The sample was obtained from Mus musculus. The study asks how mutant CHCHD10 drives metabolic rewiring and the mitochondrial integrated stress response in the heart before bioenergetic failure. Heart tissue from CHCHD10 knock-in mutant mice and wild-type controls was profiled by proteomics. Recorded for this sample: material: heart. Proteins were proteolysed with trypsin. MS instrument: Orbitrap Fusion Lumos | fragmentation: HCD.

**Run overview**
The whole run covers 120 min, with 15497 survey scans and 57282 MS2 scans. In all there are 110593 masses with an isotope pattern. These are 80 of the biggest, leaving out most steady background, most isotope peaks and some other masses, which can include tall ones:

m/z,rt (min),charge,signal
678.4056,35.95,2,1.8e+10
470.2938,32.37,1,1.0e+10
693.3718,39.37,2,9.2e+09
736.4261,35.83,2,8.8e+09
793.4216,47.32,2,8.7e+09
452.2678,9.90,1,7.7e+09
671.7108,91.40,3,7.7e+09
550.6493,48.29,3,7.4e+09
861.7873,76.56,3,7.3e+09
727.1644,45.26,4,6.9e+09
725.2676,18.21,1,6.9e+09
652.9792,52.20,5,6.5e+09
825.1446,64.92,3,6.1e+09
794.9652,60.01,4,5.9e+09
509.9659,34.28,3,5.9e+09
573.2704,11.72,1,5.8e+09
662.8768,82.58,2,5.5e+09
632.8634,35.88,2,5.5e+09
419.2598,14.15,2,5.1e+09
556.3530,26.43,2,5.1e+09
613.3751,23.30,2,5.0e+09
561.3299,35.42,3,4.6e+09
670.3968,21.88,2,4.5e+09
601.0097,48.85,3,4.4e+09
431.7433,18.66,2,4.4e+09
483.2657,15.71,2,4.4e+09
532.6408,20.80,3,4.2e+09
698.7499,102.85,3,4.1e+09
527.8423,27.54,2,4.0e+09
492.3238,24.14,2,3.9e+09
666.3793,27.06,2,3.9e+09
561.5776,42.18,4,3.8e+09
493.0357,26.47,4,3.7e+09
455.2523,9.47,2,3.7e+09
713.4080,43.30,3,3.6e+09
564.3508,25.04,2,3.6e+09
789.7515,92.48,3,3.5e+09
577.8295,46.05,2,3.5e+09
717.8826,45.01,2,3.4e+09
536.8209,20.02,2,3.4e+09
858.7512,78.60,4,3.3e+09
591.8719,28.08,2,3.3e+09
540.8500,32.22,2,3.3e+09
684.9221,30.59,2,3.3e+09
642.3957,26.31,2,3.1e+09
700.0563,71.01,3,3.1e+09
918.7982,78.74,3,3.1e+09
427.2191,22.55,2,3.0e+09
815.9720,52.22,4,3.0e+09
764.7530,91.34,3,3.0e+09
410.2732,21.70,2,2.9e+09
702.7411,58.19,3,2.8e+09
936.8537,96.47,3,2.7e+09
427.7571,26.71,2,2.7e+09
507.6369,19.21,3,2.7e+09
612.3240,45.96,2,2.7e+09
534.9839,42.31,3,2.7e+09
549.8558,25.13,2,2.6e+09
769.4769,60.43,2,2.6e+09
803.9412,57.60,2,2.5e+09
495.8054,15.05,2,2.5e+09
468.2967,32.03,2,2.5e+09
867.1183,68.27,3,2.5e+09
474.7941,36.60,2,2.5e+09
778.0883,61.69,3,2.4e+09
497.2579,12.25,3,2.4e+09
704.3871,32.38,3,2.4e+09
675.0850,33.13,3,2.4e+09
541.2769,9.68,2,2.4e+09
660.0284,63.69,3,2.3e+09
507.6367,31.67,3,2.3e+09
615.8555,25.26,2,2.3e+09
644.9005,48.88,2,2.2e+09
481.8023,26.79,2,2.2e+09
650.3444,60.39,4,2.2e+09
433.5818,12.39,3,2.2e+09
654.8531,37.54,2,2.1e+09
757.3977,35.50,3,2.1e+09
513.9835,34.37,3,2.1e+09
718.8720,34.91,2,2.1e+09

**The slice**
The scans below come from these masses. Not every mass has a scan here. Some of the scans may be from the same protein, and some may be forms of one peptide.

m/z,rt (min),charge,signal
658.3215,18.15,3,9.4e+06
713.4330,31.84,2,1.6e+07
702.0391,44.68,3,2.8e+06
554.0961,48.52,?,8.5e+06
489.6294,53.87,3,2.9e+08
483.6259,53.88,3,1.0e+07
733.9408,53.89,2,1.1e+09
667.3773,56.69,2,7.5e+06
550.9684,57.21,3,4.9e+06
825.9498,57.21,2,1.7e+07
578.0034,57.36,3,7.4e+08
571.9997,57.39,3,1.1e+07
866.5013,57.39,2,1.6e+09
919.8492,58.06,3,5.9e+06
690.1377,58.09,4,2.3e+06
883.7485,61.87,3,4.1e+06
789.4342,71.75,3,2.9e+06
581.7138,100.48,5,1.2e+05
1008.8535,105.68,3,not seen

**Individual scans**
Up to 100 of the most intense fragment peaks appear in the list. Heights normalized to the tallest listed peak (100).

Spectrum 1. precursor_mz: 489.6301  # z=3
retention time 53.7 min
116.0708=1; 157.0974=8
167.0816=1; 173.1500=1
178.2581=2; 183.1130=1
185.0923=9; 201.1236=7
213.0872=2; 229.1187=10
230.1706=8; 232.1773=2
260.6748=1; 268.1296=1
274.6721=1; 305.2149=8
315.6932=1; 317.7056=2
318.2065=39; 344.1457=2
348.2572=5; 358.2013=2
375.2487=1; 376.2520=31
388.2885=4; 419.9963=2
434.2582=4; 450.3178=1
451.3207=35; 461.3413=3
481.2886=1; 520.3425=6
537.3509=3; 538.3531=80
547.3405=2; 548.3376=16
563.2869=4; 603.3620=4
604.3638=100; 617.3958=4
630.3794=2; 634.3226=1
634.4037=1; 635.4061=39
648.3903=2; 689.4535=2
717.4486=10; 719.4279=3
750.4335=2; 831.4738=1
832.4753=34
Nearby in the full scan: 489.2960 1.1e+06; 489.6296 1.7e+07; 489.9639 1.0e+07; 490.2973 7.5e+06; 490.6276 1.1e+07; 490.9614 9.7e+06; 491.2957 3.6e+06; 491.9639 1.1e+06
Interpretation: [TMTpro]-ALDLDPSK[TMTpro] [firm, 99%]
Source protein: 3-ketoacyl-CoA thiolase, mitochondrial (Acaa2, Q8BWT1)
Fragment matches:
| m/z | ion |
|---|---|
| 451.3207 | y1 |
| 538.3531 | y2 |
| 635.4061 | y3 |
| 318.2065 | y3²⁺ |
| 750.4335 | y4 |
| 376.2520 | b1 |
| 604.3638 | b3 |
| 717.4486 | b4 |
| 832.4753 | b5 |
| 520.3425 | y2-H2O |
| 260.6748 | y2-H2O²⁺ |
| 617.3958 | y3-H2O |
| 348.2572 | a1 |
| 461.3413 | a2 |
| 689.4535 | a4 |
| 157.0974 | internal-PS-CO |
| 167.0816 | internal-PS-H2O |
| 185.0923 | internal-PS |
| 201.1236 | internal-LD-CO |
| 213.0872 | internal-DP |
| 229.1187 | internal-LD |
| 344.1457 | internal-DLD |
| 305.2149 | whole tag |

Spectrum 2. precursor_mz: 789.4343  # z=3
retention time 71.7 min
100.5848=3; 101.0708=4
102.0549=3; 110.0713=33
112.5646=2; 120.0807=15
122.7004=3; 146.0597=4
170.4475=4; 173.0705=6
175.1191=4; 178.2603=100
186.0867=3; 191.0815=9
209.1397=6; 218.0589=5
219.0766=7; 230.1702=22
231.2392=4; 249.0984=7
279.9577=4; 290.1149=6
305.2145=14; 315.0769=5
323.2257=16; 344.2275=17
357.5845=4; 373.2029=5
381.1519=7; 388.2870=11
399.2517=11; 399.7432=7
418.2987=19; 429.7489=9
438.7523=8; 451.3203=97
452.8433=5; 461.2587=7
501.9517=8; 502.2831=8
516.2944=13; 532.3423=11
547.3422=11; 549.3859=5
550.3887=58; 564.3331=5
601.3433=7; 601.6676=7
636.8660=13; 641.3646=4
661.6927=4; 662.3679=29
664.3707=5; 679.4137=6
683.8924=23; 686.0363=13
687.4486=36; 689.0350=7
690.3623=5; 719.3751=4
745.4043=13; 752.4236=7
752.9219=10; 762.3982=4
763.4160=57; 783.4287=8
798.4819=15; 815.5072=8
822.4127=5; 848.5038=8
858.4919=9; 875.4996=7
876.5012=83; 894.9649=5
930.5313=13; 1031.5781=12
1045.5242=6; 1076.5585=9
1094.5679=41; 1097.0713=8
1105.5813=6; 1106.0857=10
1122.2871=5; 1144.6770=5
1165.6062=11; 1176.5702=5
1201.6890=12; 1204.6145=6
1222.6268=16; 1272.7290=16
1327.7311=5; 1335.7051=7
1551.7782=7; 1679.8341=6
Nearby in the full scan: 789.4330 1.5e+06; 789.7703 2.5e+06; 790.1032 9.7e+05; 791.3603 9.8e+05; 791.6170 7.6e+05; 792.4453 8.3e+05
Interpretation: [TMTpro]-LEDTLW[Dioxidation]AGLTDQHVK[TMTpro] [good, 90%]
Source protein: 3-ketoacyl-CoA thiolase, mitochondrial (Acaa2, Q8BWT1)
Fragment matches:
| m/z | ion |
|---|---|
| 451.3203 | y1 |
| 550.3887 | y2 |
| 687.4486 | y3 |
| 344.2275 | y3²⁺ |
| 815.5072 | y4 |
| 930.5313 | y5 |
| 1031.5781 | y6 |
| 516.2944 | y6²⁺ |
| 1201.6890 | y8 |
| 601.3433 | y8²⁺ |
| 1272.7290 | y9 |
| 636.8660 | y9²⁺ |
| 418.2987 | b1 |
| 547.3422 | b2 |
| 662.3679 | b3 |
| 763.4160 | b4 |
| 876.5012 | b5 |
| 1094.5679 | b6 |
| 1165.6062 | b7 |
| 1222.6268 | b8 |
| 1335.7051 | b9 |
| 1551.7782 | b11 |
| 1679.8341 | b12 |
| 798.4819 | y4-NH3 |
| 399.7432 | y4-NH3²⁺ |
| 745.4043 | b4-H2O |
| 858.4919 | b5-H2O |
| 1076.5585 | b6-H2O |
| 1204.6145 | b8-H2O |
| 848.5038 | a5 |
| 783.4287 | prec-H2O³⁺ |
| 290.1149 | internal-W[Dioxidation]A |
| 381.1519 | internal-DQH |
| 101.0708 | immonium Q |
| 102.0549 | immonium E |
| 110.0713 | immonium H |
| 305.2145 | whole tag |

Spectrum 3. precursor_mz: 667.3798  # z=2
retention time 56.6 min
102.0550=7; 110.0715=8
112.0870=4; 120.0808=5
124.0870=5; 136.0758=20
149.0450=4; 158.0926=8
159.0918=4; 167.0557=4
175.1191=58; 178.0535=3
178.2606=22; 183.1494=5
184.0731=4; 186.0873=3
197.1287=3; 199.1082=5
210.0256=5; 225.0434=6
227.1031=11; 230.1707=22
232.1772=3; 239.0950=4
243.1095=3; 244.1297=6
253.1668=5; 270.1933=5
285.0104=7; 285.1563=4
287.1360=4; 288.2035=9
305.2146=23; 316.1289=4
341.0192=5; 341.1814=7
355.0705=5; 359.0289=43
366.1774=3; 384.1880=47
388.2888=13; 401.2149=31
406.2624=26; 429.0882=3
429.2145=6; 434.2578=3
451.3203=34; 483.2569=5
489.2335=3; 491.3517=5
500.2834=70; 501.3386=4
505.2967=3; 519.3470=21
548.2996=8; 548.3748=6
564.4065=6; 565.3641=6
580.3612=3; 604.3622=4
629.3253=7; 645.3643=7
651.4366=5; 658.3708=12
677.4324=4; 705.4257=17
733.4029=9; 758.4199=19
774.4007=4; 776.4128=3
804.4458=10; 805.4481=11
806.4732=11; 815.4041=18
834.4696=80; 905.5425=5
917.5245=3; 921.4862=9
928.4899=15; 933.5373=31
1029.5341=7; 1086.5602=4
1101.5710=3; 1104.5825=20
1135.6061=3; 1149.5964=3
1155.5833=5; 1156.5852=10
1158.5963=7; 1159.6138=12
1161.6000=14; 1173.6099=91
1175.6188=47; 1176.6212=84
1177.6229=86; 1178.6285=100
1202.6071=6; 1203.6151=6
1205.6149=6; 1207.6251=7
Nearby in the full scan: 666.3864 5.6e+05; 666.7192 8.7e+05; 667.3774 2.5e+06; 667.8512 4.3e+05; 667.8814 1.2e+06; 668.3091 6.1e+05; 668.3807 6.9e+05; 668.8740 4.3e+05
Interpretation: [TMTpro]-TIWEVPER [firm, 99%]
Source protein: Mitogen-activated protein kinase 14 (Mapk14, P47811)
Fragment matches:
| m/z | ion |
|---|---|
| 175.1191 | y1 |
| 401.2149 | y3 |
| 500.2834 | y4 |
| 629.3253 | y5 |
| 815.4041 | y6 |
| 928.4899 | y7 |
| 406.2624 | b1 |
| 519.3470 | b2 |
| 705.4257 | b3 |
| 834.4696 | b4 |
| 933.5373 | b5 |
| 158.0926 | y1-NH3 |
| 287.1360 | y2-NH3 |
| 384.1880 | y3-NH3 |
| 483.2569 | y4-NH3 |
| 501.3386 | b2-H2O |
| 491.3517 | a2 |
| 677.4324 | a3 |
| 806.4732 | a4 |
| 905.5425 | a5 |
| 658.3708 | prec-H2O²⁺ |
| 429.2145 | internal-IWE |
| 102.0550 | immonium E |
| 112.0870 | immonium R-NH3 |
| 159.0918 | immonium W |
| 305.2146 | whole tag |

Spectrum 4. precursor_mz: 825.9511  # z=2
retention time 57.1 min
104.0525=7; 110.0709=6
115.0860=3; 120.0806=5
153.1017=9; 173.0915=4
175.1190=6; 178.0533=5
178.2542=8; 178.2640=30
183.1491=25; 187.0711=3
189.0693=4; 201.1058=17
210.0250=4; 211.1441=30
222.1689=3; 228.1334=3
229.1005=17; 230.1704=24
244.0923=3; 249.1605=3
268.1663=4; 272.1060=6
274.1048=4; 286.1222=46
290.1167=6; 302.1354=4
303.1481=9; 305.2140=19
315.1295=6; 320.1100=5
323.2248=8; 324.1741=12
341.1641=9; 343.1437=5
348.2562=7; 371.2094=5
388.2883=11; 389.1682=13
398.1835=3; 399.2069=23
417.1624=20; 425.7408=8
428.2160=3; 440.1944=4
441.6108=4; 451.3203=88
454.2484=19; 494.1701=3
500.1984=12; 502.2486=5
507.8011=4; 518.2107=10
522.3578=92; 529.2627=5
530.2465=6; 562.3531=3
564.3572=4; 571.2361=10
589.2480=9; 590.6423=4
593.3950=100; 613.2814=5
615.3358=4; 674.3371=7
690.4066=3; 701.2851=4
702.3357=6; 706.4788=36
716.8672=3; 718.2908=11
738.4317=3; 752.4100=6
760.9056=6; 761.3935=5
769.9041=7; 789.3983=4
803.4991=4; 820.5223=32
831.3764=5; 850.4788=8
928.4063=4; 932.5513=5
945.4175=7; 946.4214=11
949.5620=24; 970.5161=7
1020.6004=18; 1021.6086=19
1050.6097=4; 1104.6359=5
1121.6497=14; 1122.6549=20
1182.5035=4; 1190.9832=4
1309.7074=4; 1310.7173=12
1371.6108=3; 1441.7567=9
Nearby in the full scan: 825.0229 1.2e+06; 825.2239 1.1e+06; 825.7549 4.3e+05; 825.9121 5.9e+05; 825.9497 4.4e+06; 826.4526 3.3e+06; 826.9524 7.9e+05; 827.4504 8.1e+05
Interpretation: LPMGMTAENLAAK[TMTpro] [firm, 99%]
Source protein: 3-ketoacyl-CoA thiolase, mitochondrial (Acaa2, Q8BWT1)
Fragment matches:
| m/z | ion |
|---|---|
| 451.3203 | y1 |
| 522.3578 | y2 |
| 593.3950 | y3 |
| 706.4788 | y4 |
| 820.5223 | y5 |
| 949.5620 | y6 |
| 1020.6004 | y7 |
| 1121.6497 | y8 |
| 1309.7074 | y10 |
| 211.1441 | b2 |
| 399.2069 | b4 |
| 530.2465 | b5 |
| 702.3357 | b7 |
| 831.3764 | b8 |
| 945.4175 | b9 |
| 803.4991 | y5-NH3 |
| 324.1741 | b3-H2O |
| 613.2814 | b6-H2O |
| 183.1491 | a2 |
| 371.2094 | a4 |
| 502.2486 | a5 |
| 674.3371 | a7 |
| 173.0915 | internal-TA |
| 189.0693 | internal-MG |
| 201.1058 | internal-PM-CO |
| 228.1334 | internal-NL |
| 229.1005 | internal-PM |
| 244.0923 | internal-EN |
| 272.1060 | internal-GMT-H2O |
| 286.1222 | internal-PMG |
| 290.1167 | internal-GMT |
| 302.1354 | internal-TAE |
| 315.1295 | internal-AEN |
| 320.1100 | internal-MGM |
| 417.1624 | internal-PMGM |
| 428.2160 | internal-AENL |
| 518.2107 | internal-PMGMT |
| 589.2480 | internal-PMGMTA |
| 104.0525 | immonium M |
| 305.2140 | whole tag |
| 1021.6086 | y7+i |

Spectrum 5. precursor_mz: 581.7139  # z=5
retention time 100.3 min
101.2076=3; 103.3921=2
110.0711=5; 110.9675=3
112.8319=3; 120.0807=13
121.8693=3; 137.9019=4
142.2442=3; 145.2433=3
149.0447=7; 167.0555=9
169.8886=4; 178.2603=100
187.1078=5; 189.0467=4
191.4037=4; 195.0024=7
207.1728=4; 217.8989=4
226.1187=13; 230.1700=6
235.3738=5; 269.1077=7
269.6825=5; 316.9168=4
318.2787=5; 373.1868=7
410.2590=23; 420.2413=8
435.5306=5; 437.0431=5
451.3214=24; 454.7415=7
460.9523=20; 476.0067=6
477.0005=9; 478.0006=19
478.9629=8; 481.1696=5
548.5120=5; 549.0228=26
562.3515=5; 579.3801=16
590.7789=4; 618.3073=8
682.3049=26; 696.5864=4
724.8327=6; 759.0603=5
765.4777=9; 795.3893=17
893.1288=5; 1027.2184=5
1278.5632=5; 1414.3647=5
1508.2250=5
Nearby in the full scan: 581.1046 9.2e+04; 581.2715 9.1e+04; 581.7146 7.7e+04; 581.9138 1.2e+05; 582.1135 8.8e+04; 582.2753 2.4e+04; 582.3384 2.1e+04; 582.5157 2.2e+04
Interpretation: [TMTpro]-DM[Oxidation]DLIDVNEAFAPQFLSVQK[TMTpro] [good, 90%]
Source protein: 3-ketoacyl-CoA thiolase, mitochondrial (Acaa2, Q8BWT1)
Fragment matches:
| m/z | ion |
|---|---|
| 451.3214 | y1 |
| 579.3801 | y2 |
| 765.4777 | y4 |
| 420.2413 | b1 |
| 682.3049 | b3 |
| 795.3893 | b4 |
| 562.3515 | y2-NH3 |
| 618.3073 | b3-CH4SO |
| 373.1868 | internal-PQF |
| 120.0807 | immonium F |

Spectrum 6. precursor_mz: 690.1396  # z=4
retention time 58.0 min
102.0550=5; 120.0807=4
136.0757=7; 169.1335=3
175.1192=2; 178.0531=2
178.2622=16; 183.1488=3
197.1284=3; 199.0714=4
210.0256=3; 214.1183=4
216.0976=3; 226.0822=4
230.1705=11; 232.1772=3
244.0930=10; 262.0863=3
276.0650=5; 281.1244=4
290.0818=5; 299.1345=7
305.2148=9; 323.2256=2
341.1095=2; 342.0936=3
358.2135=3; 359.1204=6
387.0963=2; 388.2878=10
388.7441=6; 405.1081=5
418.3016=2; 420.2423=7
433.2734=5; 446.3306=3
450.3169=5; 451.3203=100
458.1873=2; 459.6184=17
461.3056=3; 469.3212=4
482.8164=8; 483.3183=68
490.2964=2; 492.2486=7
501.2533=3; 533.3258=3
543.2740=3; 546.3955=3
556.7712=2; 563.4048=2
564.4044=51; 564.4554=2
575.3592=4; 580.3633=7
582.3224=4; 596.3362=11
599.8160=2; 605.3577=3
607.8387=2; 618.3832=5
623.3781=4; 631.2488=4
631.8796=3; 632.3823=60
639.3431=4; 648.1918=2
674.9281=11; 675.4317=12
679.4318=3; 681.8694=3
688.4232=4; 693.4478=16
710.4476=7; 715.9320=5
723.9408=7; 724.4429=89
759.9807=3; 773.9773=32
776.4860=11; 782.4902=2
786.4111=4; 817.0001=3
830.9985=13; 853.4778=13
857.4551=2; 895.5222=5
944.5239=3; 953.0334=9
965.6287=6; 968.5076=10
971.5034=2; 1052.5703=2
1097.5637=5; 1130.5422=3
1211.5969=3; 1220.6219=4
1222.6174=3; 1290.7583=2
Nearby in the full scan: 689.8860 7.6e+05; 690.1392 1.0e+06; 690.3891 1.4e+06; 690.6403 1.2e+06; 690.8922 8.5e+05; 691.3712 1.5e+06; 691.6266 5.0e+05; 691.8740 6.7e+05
Interpretation: [TMTpro]-DLK[TMTpro]PSNLAVNEDC[Carbamidomethyl]ELK[TMTpro] [firm, 99%]
Source protein: Mitogen-activated protein kinase 14 (Mapk14, P47811)
Fragment matches:
| m/z | ion |
|---|---|
| 451.3203 | y1 |
| 564.4044 | y2 |
| 693.4478 | y3 |
| 853.4778 | y4 |
| 968.5076 | y5 |
| 1211.5969 | y7 |
| 420.2423 | b1 |
| 533.3258 | b2 |
| 965.6287 | b3 |
| 483.3183 | b3²⁺ |
| 575.3592 | b5²⁺ |
| 632.3823 | b6²⁺ |
| 724.4429 | b8²⁺ |
| 773.9773 | b9²⁺ |
| 830.9985 | b10²⁺ |
| 895.5222 | b11²⁺ |
| 953.0334 | b12²⁺ |
| 546.3955 | y2-H2O |
| 675.4317 | y3-H2O |
| 623.3781 | b6-H2O²⁺ |
| 715.9320 | b8-NH3²⁺ |
| 944.5239 | b12-NH3²⁺ |
| 214.1183 | internal-VN |
| 216.0976 | internal-NE-CO |
| 226.0822 | internal-NE-H2O |
| 244.0930 | internal-NE |
| 262.0863 | internal-C[Carbamidomethyl]E-CO |
| 276.0650 | internal-DC[Carbamidomethyl] |
| 281.1244 | internal-PSN-H2O |
| 290.0818 | internal-C[Carbamidomethyl]E |
| 299.1345 | internal-PSN |
| 341.1095 | internal-NED-H2O |
| 359.1204 | internal-NED |
| 387.0963 | internal-EDC[Carbamidomethyl]-H2O |
| 405.1081 | internal-EDC[Carbamidomethyl] |
| 458.1873 | internal-VNED |
| 582.3224 | internal-PSNLAV |
| 102.0550 | immonium E |
| 305.2148 | whole tag |

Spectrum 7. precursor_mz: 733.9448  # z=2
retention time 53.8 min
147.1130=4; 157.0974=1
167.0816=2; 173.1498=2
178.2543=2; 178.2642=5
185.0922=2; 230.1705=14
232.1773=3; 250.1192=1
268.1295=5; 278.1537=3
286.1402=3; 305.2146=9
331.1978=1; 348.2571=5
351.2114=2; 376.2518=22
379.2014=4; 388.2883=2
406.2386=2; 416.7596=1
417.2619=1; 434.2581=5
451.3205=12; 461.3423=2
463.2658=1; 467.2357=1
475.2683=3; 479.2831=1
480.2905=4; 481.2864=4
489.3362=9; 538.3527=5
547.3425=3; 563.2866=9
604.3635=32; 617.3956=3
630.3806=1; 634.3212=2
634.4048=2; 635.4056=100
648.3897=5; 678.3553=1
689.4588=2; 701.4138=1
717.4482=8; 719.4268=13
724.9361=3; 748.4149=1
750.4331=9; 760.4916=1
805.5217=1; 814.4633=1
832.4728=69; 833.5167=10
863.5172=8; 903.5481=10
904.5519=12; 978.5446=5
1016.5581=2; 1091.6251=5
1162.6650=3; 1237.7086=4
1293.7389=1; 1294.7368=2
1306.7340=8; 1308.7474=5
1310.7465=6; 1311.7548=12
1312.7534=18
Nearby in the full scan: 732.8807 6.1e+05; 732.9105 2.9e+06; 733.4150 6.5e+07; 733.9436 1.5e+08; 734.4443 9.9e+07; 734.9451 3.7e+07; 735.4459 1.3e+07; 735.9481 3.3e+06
The same neutral mass as scan 1, in a different charge state and at about the same time. Shared peaks include scan 1's b1, b3, b4, b5, y1, y2, y3 and y4.
Interpretation: [TMTpro]-ALDLDPSK[TMTpro] [good, 90%]
Source protein: 3-ketoacyl-CoA thiolase, mitochondrial (Acaa2, Q8BWT1)
Fragment matches:
| m/z | ion |
|---|---|
| 451.3205 | y1 |
| 538.3527 | y2 |
| 635.4056 | y3 |
| 750.4331 | y4 |
| 863.5172 | y5 |
| 978.5446 | y6 |
| 1091.6251 | y7 |
| 376.2518 | b1 |
| 489.3362 | b2 |
| 604.3635 | b3 |
| 717.4482 | b4 |
| 832.4728 | b5 |
| 1016.5581 | b7 |
| 617.3956 | y3-H2O |
| 814.4633 | b5-H2O |
| 348.2571 | a1 |
| 461.3423 | a2 |
| 724.9361 | prec-H2O²⁺ |
| 157.0974 | internal-PS-CO |
| 167.0816 | internal-PS-H2O |
| 185.0922 | internal-PS |
| 305.2146 | whole tag |

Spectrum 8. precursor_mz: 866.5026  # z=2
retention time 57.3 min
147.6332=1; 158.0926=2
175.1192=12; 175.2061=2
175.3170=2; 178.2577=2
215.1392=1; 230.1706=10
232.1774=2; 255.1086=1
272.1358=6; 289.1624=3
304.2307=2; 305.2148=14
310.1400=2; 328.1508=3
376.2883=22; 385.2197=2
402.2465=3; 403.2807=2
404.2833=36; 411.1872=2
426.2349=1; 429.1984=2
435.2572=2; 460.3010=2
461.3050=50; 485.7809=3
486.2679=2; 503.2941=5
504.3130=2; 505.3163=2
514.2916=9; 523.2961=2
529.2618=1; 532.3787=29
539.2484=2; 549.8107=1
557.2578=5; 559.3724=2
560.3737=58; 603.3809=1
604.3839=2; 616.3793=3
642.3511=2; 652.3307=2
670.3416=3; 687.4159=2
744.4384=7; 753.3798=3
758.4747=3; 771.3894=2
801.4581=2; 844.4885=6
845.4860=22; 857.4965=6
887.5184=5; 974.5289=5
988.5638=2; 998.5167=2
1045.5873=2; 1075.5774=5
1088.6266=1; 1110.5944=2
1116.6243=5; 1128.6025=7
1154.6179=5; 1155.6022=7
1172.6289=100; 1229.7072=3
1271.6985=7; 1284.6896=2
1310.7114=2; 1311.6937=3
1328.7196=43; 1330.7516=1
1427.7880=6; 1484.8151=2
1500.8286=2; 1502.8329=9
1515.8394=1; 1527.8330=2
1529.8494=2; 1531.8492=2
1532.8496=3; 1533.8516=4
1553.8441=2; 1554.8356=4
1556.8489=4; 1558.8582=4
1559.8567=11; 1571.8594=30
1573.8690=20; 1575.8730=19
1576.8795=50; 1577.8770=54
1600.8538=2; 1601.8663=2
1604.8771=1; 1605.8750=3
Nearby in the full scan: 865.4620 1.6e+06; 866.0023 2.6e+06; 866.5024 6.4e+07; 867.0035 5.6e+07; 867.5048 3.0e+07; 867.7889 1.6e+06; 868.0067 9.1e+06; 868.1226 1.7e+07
Interpretation: [TMTpro]-VGVPTETGALTLNR [firm, 99%]
Source protein: 3-ketoacyl-CoA thiolase, mitochondrial (Acaa2, Q8BWT1)
Fragment matches:
| m/z | ion |
|---|---|
| 175.1192 | y1 |
| 289.1624 | y2 |
| 402.2465 | y3 |
| 503.2941 | y4 |
| 616.3793 | y5 |
| 687.4159 | y6 |
| 744.4384 | y7 |
| 845.4860 | y8 |
| 974.5289 | y9 |
| 1075.5774 | y10 |
| 1172.6289 | y11 |
| 1271.6985 | y12 |
| 1328.7196 | y13 |
| 404.2833 | b1 |
| 461.3050 | b2 |
| 560.3737 | b3 |
| 758.4747 | b5 |
| 887.5184 | b6 |
| 988.5638 | b7 |
| 1045.5873 | b8 |
| 1116.6243 | b9 |
| 1229.7072 | b10 |
| 1330.7516 | b11 |
| 158.0926 | y1-NH3 |
| 272.1358 | y2-NH3 |
| 385.2197 | y3-NH3 |
| 486.2679 | y4-NH3 |
| 1154.6179 | y11-H2O |
| 1155.6022 | y11-NH3 |
| 1310.7114 | y13-H2O |
| 1311.6937 | y13-NH3 |
| 376.2883 | a1 |
| 532.3787 | a3 |
| 1088.6266 | a9 |
| 857.4965 | prec-H2O²⁺ |
| 215.1392 | internal-LT |
| 310.1400 | internal-PTE-H2O |
| 328.1508 | internal-PTE |
| 429.1984 | internal-PTET |
| 557.2578 | internal-PTETGA |
| 305.2148 | whole tag |

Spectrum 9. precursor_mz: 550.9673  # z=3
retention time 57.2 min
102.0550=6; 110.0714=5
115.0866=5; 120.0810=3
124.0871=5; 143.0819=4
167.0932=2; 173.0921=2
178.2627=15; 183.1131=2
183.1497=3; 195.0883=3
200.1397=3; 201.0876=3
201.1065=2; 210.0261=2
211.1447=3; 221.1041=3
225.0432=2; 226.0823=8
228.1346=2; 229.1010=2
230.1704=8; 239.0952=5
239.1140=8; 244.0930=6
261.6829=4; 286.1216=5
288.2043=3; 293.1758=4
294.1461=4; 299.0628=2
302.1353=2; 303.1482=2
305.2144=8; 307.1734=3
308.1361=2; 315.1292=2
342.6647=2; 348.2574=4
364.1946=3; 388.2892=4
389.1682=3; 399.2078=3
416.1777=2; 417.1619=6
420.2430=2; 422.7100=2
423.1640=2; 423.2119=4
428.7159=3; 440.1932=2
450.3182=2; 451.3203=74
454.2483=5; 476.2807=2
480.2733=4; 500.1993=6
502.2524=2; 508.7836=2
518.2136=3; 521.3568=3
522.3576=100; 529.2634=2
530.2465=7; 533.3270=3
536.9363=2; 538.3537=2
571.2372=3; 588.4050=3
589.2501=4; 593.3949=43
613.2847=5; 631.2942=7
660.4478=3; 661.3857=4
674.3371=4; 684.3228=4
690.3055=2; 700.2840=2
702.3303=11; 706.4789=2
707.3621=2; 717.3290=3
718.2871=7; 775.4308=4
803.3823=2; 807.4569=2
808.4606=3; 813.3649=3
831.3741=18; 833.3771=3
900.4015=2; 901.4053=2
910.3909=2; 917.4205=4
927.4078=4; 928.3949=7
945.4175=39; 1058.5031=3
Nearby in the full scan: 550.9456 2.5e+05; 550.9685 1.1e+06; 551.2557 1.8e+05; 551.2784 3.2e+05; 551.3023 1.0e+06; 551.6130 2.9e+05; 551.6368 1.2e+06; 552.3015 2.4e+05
Same neutral mass as scan 4, at another charge and at about the same time. Recurring here: scan 4's b5, b7, b8, b9, y1, y2, y3 and y4.
Interpretation: LPMGMTAENLAAK[TMTpro] [firm, 99%]
Source protein: 3-ketoacyl-CoA thiolase, mitochondrial (Acaa2, Q8BWT1)
Fragment matches:
| m/z | ion |
|---|---|
| 451.3203 | y1 |
| 522.3576 | y2 |
| 261.6829 | y2²⁺ |
| 593.3949 | y3 |
| 706.4789 | y4 |
| 211.1447 | b2 |
| 399.2078 | b4 |
| 530.2465 | b5 |
| 631.2942 | b6 |
| 702.3303 | b7 |
| 831.3741 | b8 |
| 945.4175 | b9 |
| 1058.5031 | b10 |
| 613.2847 | b6-H2O |
| 684.3228 | b7-H2O |
| 813.3649 | b8-H2O |
| 927.4078 | b9-H2O |
| 928.3949 | b9-NH3 |
| 183.1497 | a2 |
| 502.2524 | a5 |
| 674.3371 | a7 |
| 803.3823 | a8 |
| 917.4205 | a9 |
| 115.0866 | internal-AA-CO |
| 143.0819 | internal-AA |
| 173.0921 | internal-TA |
| 200.1397 | internal-NL-CO |
| 201.0876 | internal-AE |
| 201.1065 | internal-PM-CO |
| 226.0823 | internal-EN-H2O |
| 228.1346 | internal-NL |
| 229.1010 | internal-PM |
| 244.0930 | internal-EN |
| 286.1216 | internal-PMG |
| 302.1353 | internal-TAE |
| 315.1292 | internal-AEN |
| 416.1777 | internal-TAEN |
| 417.1619 | internal-PMGM |
| 518.2136 | internal-PMGMT |
| 589.2501 | internal-PMGMTA |
| 102.0550 | immonium E |
| 305.2144 | whole tag |

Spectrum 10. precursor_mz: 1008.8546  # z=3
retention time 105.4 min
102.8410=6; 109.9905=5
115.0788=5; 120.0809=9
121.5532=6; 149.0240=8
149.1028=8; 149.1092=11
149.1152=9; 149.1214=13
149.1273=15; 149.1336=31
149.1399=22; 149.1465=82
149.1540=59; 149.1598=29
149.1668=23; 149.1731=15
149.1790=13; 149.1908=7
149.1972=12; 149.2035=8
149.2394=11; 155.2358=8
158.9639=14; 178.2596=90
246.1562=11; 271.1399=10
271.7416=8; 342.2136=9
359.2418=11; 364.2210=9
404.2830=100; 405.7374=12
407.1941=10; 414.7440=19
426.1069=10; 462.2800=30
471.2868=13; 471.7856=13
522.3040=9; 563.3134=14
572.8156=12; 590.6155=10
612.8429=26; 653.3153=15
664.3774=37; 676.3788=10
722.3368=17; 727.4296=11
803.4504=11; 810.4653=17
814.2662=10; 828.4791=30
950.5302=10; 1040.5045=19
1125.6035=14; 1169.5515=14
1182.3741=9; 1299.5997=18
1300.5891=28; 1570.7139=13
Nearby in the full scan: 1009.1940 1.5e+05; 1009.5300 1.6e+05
Interpretation: [TMTpro]-VPPETIDSVIVGNVMQ[Deamidated]SSSDAAYLAR [fair, 80%]; or [TMTpro]-VPPETIDSVIVGN[Deamidated]VMQSSSDAAYLAR [speculative, 10%]
Source protein: 3-ketoacyl-CoA thiolase, mitochondrial (Acaa2, Q8BWT1)
Fragment matches (best match):
| m/z | ion |
|---|---|
| 246.1562 | y2 |
| 359.2418 | y3 |
| 522.3040 | y4 |
| 664.3774 | y6 |
| 1040.5045 | y10 |
| 1169.5515 | y11 |
| 1300.5891 | y12 |
| 1570.7139 | y15 |
| 404.2830 | b1 |
| 727.4296 | b4 |
| 828.4791 | b5 |
| 342.2136 | y3-NH3 |
| 810.4653 | b5-H2O |
| 1125.6035 | b8-H2O |
| 271.1399 | internal-VGN |
| 653.3153 | internal-PPETID |

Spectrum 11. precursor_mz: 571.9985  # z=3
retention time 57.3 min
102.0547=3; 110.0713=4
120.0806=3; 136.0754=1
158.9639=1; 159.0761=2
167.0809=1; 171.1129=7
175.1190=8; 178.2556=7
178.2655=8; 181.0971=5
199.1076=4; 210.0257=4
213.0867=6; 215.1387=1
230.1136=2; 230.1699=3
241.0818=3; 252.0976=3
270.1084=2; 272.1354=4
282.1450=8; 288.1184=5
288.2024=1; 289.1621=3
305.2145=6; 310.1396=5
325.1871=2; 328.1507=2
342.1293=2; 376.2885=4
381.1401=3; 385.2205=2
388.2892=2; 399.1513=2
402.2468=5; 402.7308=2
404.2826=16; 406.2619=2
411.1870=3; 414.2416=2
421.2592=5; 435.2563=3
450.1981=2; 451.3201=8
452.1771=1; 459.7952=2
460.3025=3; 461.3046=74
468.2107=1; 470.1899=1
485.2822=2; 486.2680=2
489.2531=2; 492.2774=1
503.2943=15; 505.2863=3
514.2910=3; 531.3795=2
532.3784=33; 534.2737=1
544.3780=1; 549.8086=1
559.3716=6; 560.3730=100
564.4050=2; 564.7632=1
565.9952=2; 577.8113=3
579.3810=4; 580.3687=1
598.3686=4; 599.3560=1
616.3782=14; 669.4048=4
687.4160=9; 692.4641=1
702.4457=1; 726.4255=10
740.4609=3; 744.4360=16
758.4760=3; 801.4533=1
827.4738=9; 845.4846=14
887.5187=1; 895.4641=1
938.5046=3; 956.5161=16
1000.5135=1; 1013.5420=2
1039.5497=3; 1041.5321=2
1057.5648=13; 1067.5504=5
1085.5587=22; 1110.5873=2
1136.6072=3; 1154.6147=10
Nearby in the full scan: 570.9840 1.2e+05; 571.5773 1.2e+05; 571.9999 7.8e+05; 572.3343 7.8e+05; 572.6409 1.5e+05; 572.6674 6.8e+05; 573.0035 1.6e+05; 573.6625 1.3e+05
Compared with scan 8, the neutral mass is about 18.02 Da lighter. Shared peaks include scan 8's y1, y2, y3, y4, y5, y6, y7 and y8. Moved by the same mass: scan 8's y9 to 956.5161, y10 to 1057.5648, y11 to 1154.6147.
Interpretation: [TMTpro]-VGVPTE[Dehydrated]TGALTLNR [tentative, 60%]; or [TMTpro]-VGVPTET[Dehydrated]GALTLNR [speculative, 25%]
Source protein: 3-ketoacyl-CoA thiolase, mitochondrial (Acaa2, Q8BWT1)
Fragment matches (best match):
| m/z | ion |
|---|---|
| 175.1190 | y1 |
| 289.1621 | y2 |
| 402.2468 | y3 |
| 503.2943 | y4 |
| 616.3782 | y5 |
| 687.4160 | y6 |
| 744.4360 | y7 |
| 845.4846 | y8 |
| 956.5161 | y9 |
| 1057.5648 | y10 |
| 1154.6147 | y11 |
| 577.8113 | y11²⁺ |
| 404.2826 | b1 |
| 461.3046 | b2 |
| 560.3730 | b3 |
| 758.4760 | b5 |
| 272.1354 | y2-NH3 |
| 385.2205 | y3-NH3 |
| 485.2822 | y4-H2O |
| 486.2680 | y4-NH3 |
| 598.3686 | y5-H2O |
| 599.3560 | y5-NH3 |
| 669.4048 | y6-H2O |
| 726.4255 | y7-H2O |
| 827.4738 | y8-H2O |
| 414.2416 | y8-H2O²⁺ |
| 938.5046 | y9-H2O |
| 1039.5497 | y10-H2O |
| 1136.6072 | y11-H2O |
| 740.4609 | b5-H2O |
| 376.2885 | a1 |
| 532.3784 | a3 |
| 565.9952 | prec-H2O³⁺ |
| 159.0761 | internal-TG |
| 171.1129 | internal-PT-CO |
| 181.0971 | internal-PT-H2O |
| 199.1076 | internal-PT |
| 213.0867 | internal-TE[Dehydrated] |
| 215.1387 | internal-LT |
| 230.1136 | internal-TGA |
| 252.0976 | internal-E[Dehydrated]TG-H2O |
| 270.1084 | internal-E[Dehydrated]TG |
| 310.1396 | internal-PTE[Dehydrated] |
| 411.1870 | internal-PTE[Dehydrated]T |
| 468.2107 | internal-PTE[Dehydrated]TG |
| 305.2145 | whole tag |

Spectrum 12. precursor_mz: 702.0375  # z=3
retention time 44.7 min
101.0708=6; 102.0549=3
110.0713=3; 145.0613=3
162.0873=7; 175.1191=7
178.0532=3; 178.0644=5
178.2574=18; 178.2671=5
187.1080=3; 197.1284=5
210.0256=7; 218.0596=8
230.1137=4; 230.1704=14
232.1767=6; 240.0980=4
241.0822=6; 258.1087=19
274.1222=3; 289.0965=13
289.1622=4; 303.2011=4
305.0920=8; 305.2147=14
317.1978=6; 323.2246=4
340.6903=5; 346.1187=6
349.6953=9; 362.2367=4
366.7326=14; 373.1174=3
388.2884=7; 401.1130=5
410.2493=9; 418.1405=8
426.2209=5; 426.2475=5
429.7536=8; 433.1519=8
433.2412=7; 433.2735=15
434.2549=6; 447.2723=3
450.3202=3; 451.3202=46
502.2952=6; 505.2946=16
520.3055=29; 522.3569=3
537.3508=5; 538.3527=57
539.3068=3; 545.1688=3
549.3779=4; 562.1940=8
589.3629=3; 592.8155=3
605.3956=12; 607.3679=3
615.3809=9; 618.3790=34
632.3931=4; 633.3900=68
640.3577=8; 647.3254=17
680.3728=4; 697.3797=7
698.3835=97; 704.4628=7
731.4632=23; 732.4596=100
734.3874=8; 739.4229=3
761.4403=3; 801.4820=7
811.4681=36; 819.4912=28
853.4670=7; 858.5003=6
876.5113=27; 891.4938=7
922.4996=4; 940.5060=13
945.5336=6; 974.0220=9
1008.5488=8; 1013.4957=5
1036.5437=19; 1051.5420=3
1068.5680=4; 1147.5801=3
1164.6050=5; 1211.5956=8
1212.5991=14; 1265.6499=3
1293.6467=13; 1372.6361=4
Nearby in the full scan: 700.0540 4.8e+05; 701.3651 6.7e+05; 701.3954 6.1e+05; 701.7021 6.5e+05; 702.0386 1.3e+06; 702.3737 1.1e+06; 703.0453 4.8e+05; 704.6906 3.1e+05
Interpretation: [TMTpro]-QSIVSGC[Carbamidomethyl]QEIC[Carbamidomethyl]SK[TMTpro] [firm, 99%]
Source protein: 3-ketoacyl-CoA thiolase, mitochondrial (Acaa2, Q8BWT1)
Fragment matches:
| m/z | ion |
|---|---|
| 451.3202 | y1 |
| 538.3527 | y2 |
| 698.3835 | y3 |
| 349.6953 | y3²⁺ |
| 811.4681 | y4 |
| 940.5060 | y5 |
| 1068.5680 | y6 |
| 433.2735 | b1 |
| 520.3055 | b2 |
| 633.3900 | b3 |
| 732.4596 | b4 |
| 819.4912 | b5 |
| 876.5113 | b6 |
| 1036.5437 | b7 |
| 1164.6050 | b8 |
| 1293.6467 | b9 |
| 680.3728 | y3-H2O |
| 340.6903 | y3-H2O²⁺ |
| 922.4996 | y5-H2O |
| 1051.5420 | y6-NH3 |
| 502.2952 | b2-H2O |
| 615.3809 | b3-H2O |
| 801.4820 | b5-H2O |
| 858.5003 | b6-H2O |
| 1147.5801 | b8-NH3 |
| 605.3956 | a3 |
| 704.4628 | a4 |
| 1008.5488 | a7 |
| 1265.6499 | a9 |
| 145.0613 | internal-SG |
| 187.1080 | internal-VS |
| 218.0596 | internal-GC[Carbamidomethyl] |
| 230.1137 | internal-QE-CO |
| 240.0980 | internal-QE-H2O |
| 258.1087 | internal-QE |
| 274.1222 | internal-IC[Carbamidomethyl] |
| 289.0965 | internal-C[Carbamidomethyl]Q |
| 305.0920 | internal-SGC[Carbamidomethyl] |
| 346.1187 | internal-GC[Carbamidomethyl]Q |
| 418.1405 | internal-C[Carbamidomethyl]QE |
| 433.1519 | internal-SGC[Carbamidomethyl]Q |
| 101.0708 | immonium Q |
| 102.0549 | immonium E |
| 305.2147 | whole tag |

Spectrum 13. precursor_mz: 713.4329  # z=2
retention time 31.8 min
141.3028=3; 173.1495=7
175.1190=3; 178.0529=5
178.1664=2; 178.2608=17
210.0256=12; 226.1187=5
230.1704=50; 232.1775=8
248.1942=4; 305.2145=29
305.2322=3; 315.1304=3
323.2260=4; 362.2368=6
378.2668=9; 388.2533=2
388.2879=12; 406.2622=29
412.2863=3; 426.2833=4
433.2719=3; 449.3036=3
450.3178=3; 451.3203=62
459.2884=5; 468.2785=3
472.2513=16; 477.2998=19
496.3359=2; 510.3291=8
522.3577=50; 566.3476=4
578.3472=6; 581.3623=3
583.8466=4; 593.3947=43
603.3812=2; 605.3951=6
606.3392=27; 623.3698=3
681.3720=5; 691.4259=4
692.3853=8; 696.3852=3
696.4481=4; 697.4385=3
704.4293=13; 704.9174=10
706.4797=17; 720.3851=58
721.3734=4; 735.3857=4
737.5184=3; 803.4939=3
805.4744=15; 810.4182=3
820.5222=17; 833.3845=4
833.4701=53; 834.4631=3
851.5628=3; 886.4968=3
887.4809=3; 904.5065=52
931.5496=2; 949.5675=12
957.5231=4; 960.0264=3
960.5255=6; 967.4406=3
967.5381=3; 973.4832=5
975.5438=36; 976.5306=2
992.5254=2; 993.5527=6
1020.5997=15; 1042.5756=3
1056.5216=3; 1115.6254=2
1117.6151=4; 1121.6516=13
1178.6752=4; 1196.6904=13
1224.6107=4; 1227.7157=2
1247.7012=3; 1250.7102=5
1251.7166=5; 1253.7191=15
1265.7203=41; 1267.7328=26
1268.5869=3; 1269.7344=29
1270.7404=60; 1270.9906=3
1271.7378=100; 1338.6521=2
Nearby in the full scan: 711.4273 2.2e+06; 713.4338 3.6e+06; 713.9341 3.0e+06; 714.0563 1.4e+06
Against scan 9, the neutral mass is about 225.03 Da lighter. Recurring here: scan 9's y1, y2, y3 and y4. Shifted by that mass: that scan's b6 to 406.2622 (b1 here), b7 to 477.2998 (b2 here), b8 to 606.3392 (b3 here), b9 to 720.3851 (b4 here), b10 to 833.4701 (b5 here).
Interpretation: [TMTpro]-TAENLAAK[TMTpro] [firm, 99%]
Source protein: 3-ketoacyl-CoA thiolase, mitochondrial (Acaa2, Q8BWT1)
Fragment matches:
| m/z | ion |
|---|---|
| 451.3203 | y1 |
| 522.3577 | y2 |
| 593.3947 | y3 |
| 706.4797 | y4 |
| 820.5222 | y5 |
| 949.5675 | y6 |
| 1020.5997 | y7 |
| 406.2622 | b1 |
| 477.2998 | b2 |
| 606.3392 | b3 |
| 720.3851 | b4 |
| 833.4701 | b5 |
| 904.5065 | b6 |
| 975.5438 | b7 |
| 803.4939 | y5-NH3 |
| 931.5496 | y6-H2O |
| 459.2884 | b2-H2O |
| 886.4968 | b6-H2O |
| 887.4809 | b6-NH3 |
| 378.2668 | a1 |
| 449.3036 | a2 |
| 578.3472 | a3 |
| 692.3853 | a4 |
| 805.4744 | a5 |
| 704.4293 | prec-H2O²⁺ |
| 704.9174 | prec-NH3²⁺ |
| 315.1304 | internal-AEN |
| 305.2145 | whole tag |

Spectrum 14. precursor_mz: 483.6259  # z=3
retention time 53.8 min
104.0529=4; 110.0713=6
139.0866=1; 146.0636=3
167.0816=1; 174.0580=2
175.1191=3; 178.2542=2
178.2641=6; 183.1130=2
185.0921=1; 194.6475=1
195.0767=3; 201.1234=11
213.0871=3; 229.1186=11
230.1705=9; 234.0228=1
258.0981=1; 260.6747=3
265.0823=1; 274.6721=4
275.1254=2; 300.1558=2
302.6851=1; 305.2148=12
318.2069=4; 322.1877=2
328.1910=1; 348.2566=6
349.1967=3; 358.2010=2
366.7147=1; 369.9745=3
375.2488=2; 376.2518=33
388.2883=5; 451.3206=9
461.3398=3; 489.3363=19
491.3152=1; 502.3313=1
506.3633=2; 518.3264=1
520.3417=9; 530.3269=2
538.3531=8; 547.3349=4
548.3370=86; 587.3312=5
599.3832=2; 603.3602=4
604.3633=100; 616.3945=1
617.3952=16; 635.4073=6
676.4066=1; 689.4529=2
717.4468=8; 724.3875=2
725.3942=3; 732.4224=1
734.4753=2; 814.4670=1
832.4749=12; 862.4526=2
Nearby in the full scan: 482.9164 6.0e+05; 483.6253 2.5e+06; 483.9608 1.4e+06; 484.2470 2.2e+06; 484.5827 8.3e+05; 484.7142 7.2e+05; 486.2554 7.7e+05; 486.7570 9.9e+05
Interpretation: no peptide assigned

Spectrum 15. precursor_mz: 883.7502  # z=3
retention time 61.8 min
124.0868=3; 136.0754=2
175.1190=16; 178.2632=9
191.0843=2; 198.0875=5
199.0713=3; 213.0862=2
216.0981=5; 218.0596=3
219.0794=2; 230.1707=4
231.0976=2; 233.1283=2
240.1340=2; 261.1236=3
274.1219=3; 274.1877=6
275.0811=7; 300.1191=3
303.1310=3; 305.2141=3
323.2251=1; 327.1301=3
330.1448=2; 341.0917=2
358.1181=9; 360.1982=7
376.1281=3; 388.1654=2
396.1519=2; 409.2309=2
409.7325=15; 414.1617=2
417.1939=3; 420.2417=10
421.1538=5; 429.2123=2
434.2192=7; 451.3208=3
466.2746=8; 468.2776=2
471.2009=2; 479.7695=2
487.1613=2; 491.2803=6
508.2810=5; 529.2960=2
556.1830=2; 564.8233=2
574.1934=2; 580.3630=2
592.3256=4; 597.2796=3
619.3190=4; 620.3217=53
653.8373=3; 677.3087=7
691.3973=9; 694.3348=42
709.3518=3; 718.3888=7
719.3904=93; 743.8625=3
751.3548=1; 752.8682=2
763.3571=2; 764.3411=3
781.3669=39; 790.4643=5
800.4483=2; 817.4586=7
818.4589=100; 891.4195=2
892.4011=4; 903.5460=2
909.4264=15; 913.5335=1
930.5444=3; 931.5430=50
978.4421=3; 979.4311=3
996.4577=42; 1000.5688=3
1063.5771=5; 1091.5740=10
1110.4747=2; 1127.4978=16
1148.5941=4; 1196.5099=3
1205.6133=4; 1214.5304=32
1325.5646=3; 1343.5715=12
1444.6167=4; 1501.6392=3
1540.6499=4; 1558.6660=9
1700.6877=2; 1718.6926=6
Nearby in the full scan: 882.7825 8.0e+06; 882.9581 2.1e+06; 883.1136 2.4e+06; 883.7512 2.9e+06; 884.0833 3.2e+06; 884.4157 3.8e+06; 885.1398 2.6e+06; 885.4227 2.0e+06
Interpretation: [TMTpro]-DAEVVLC[Carbamidomethyl]GGTESMSQSPYC[Carbamidomethyl]VR [firm, 99%]
Source protein: 3-ketoacyl-CoA thiolase, mitochondrial (Acaa2, Q8BWT1)
Fragment matches:
| m/z | ion |
|---|---|
| 175.1190 | y1 |
| 274.1877 | y2 |
| 434.2192 | y3 |
| 597.2796 | y4 |
| 694.3348 | y5 |
| 781.3669 | y6 |
| 909.4264 | y7 |
| 996.4577 | y8 |
| 1127.4978 | y9 |
| 1214.5304 | y10 |
| 1343.5715 | y11 |
| 1444.6167 | y12 |
| 1501.6392 | y13 |
| 1558.6660 | y14 |
| 1718.6926 | y15 |
| 420.2417 | b1 |
| 491.2803 | b2 |
| 620.3217 | b3 |
| 719.3904 | b4 |
| 818.4589 | b5 |
| 931.5430 | b6 |
| 1091.5740 | b7 |
| 1148.5941 | b8 |
| 1205.6133 | b9 |
| 417.1939 | y3-NH3 |
| 677.3087 | y5-NH3 |
| 763.3571 | y6-H2O |
| 764.3411 | y6-NH3 |
| 891.4195 | y7-H2O |
| 892.4011 | y7-NH3 |
| 978.4421 | y8-H2O |
| 979.4311 | y8-NH3 |
| 1110.4747 | y9-NH3 |
| 1196.5099 | y10-H2O |
| 1325.5646 | y11-H2O |
| 1540.6499 | y14-H2O |
| 1700.6877 | y15-H2O |
| 800.4483 | b5-H2O |
| 913.5335 | b6-H2O |
| 592.3256 | a3 |
| 691.3973 | a4 |
| 790.4643 | a5 |
| 903.5460 | a6 |
| 1063.5771 | a7 |
| 191.0843 | internal-SM-CO |
| 198.0875 | internal-SQ-H2O |
| 213.0862 | internal-TE-H2O |
| 216.0981 | internal-SQ |
| 218.0596 | internal-C[Carbamidomethyl]G |
| 219.0794 | internal-SM |
| 231.0976 | internal-TE |
| 233.1283 | internal-PY-CO |
| 261.1236 | internal-PY |
| 274.1219 | internal-LC[Carbamidomethyl] |
| 275.0811 | internal-C[Carbamidomethyl]GG |
| 303.1310 | internal-SQS |
| 376.1281 | internal-C[Carbamidomethyl]GGT |
| 388.1654 | internal-LC[Carbamidomethyl]GG |
| 421.1538 | internal-PYC[Carbamidomethyl] |
| 136.0754 | immonium Y |
| 305.2141 | whole tag |

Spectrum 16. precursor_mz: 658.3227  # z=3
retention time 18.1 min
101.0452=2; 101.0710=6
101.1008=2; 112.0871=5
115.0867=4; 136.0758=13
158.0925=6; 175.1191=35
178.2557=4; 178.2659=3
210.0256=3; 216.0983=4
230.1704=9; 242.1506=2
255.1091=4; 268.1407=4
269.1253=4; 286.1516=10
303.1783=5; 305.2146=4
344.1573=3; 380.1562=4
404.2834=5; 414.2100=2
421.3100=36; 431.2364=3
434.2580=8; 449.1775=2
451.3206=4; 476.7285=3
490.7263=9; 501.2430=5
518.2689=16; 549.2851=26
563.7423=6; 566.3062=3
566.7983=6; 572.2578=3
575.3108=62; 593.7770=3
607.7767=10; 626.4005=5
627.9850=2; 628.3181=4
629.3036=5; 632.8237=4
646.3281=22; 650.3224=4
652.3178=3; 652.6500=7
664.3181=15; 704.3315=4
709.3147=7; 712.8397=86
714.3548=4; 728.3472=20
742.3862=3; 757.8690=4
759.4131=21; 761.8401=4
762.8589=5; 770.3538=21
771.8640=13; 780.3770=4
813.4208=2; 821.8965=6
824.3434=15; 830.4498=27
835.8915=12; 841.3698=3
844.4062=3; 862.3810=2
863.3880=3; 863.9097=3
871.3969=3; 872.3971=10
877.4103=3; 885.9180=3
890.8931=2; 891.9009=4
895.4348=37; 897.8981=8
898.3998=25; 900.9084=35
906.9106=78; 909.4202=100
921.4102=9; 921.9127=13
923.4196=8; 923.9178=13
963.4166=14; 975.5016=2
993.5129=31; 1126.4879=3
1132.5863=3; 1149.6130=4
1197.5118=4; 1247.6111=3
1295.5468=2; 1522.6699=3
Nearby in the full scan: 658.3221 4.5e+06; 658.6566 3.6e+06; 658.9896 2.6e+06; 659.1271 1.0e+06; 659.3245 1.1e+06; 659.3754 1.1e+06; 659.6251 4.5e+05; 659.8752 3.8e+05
Interpretation: [TMTpro]-EDC[Carbamidomethyl]DRYALQSQQR [firm, 99%]
Source protein: 3-ketoacyl-CoA thiolase, mitochondrial (Acaa2, Q8BWT1)
Fragment matches:
| m/z | ion |
|---|---|
| 175.1191 | y1 |
| 303.1783 | y2 |
| 431.2364 | y3 |
| 518.2689 | y4 |
| 646.3281 | y5 |
| 759.4131 | y6 |
| 830.4498 | y7 |
| 993.5129 | y8 |
| 1149.6130 | y9 |
| 575.3108 | y9²⁺ |
| 632.8237 | y10²⁺ |
| 712.8397 | y11²⁺ |
| 770.3538 | y12²⁺ |
| 434.2580 | b1 |
| 549.2851 | b2 |
| 709.3147 | b3 |
| 824.3434 | b4 |
| 490.7263 | b5²⁺ |
| 572.2578 | b6²⁺ |
| 607.7767 | b7²⁺ |
| 664.3181 | b8²⁺ |
| 728.3472 | b9²⁺ |
| 771.8640 | b10²⁺ |
| 835.8915 | b11²⁺ |
| 158.0925 | y1-NH3 |
| 286.1516 | y2-NH3 |
| 414.2100 | y3-NH3 |
| 501.2430 | y4-NH3 |
| 628.3181 | y5-H2O |
| 629.3036 | y5-NH3 |
| 742.3862 | y6-NH3 |
| 813.4208 | y7-NH3 |
| 975.5016 | y8-H2O |
| 1132.5863 | y9-NH3 |
| 566.3062 | y9-H2O²⁺ |
| 566.7983 | y9-NH3²⁺ |
| 1247.6111 | y10-NH3 |
| 704.3315 | y11-NH3²⁺ |
| 1522.6699 | y12-NH3 |
| 761.8401 | y12-NH3²⁺ |
| 963.4166 | b5-NH3 |
| 1126.4879 | b6-NH3 |
| 563.7423 | b6-NH3²⁺ |
| 1197.5118 | b7-NH3 |
| 762.8589 | b10-H2O²⁺ |
| 652.3178 | prec-H2O³⁺ |
| 652.6500 | prec-NH3³⁺ |
| 216.0983 | internal-QS |
| 242.1506 | internal-LQ |
| 344.1573 | internal-QSQ |
| 101.0710 | immonium Q |
| 112.0871 | immonium R-NH3 |
| 136.0758 | immonium Y |
| 305.2146 | whole tag |

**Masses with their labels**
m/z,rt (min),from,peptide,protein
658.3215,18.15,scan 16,[TMTpro]-EDC[Carbamidomethyl]DRYALQSQQR,Acaa2
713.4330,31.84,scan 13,[TMTpro]-TAENLAAK[TMTpro],Acaa2
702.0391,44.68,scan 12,[TMTpro]-QSIVSGC[Carbamidomethyl]QEIC[Carbamidomethyl]SK[TMTpro],Acaa2
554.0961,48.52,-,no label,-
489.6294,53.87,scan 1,[TMTpro]-ALDLDPSK[TMTpro],Acaa2
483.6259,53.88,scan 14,no label,-
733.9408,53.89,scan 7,[TMTpro]-ALDLDPSK[TMTpro],Acaa2
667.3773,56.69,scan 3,[TMTpro]-TIWEVPER,Mapk14
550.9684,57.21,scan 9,LPMGMTAENLAAK[TMTpro],Acaa2
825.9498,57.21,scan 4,LPMGMTAENLAAK[TMTpro],Acaa2
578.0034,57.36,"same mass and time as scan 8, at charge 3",[TMTpro]-VGVPTETGALTLNR,Acaa2
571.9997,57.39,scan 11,[TMTpro]-VGVPTE[Dehydrated]TGALTLNR (site uncertain),Acaa2
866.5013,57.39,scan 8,[TMTpro]-VGVPTETGALTLNR,Acaa2
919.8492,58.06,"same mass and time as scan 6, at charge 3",[TMTpro]-DLK[TMTpro]PSNLAVNEDC[Carbamidomethyl]ELK[TMTpro],Mapk14
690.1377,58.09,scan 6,[TMTpro]-DLK[TMTpro]PSNLAVNEDC[Carbamidomethyl]ELK[TMTpro],Mapk14
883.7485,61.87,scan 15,[TMTpro]-DAEVVLC[Carbamidomethyl]GGTESMSQSPYC[Carbamidomethyl]VR,Acaa2
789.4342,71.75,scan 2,[TMTpro]-LEDTLW[Dioxidation]AGLTDQHVK[TMTpro],Acaa2
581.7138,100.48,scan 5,[TMTpro]-DM[Oxidation]DLIDVNEAFAPQFLSVQK[TMTpro],Acaa2
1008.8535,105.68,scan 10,[TMTpro]-VPPETIDSVIVGNVMQ[Deamidated]SSSDAAYLAR (site uncertain),Acaa2

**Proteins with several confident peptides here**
- Scans 1, 2, 4, 5, 7, 8, 9, 10, 11, 12, 13, 15 and 16: 10 peptides of 3-ketoacyl-CoA thiolase, mitochondrial (Acaa2, Q8BWT1). These scans cover residues 46-71, 77-90, 97-130, 144-171, 177-189 and 313-340 of its 397 residues.
- Scans 3 and 6: 2 peptides of Mitogen-activated protein kinase 14 (Mapk14, P47811). These scans cover residues 16-23 and 150-165 of its 360 residues.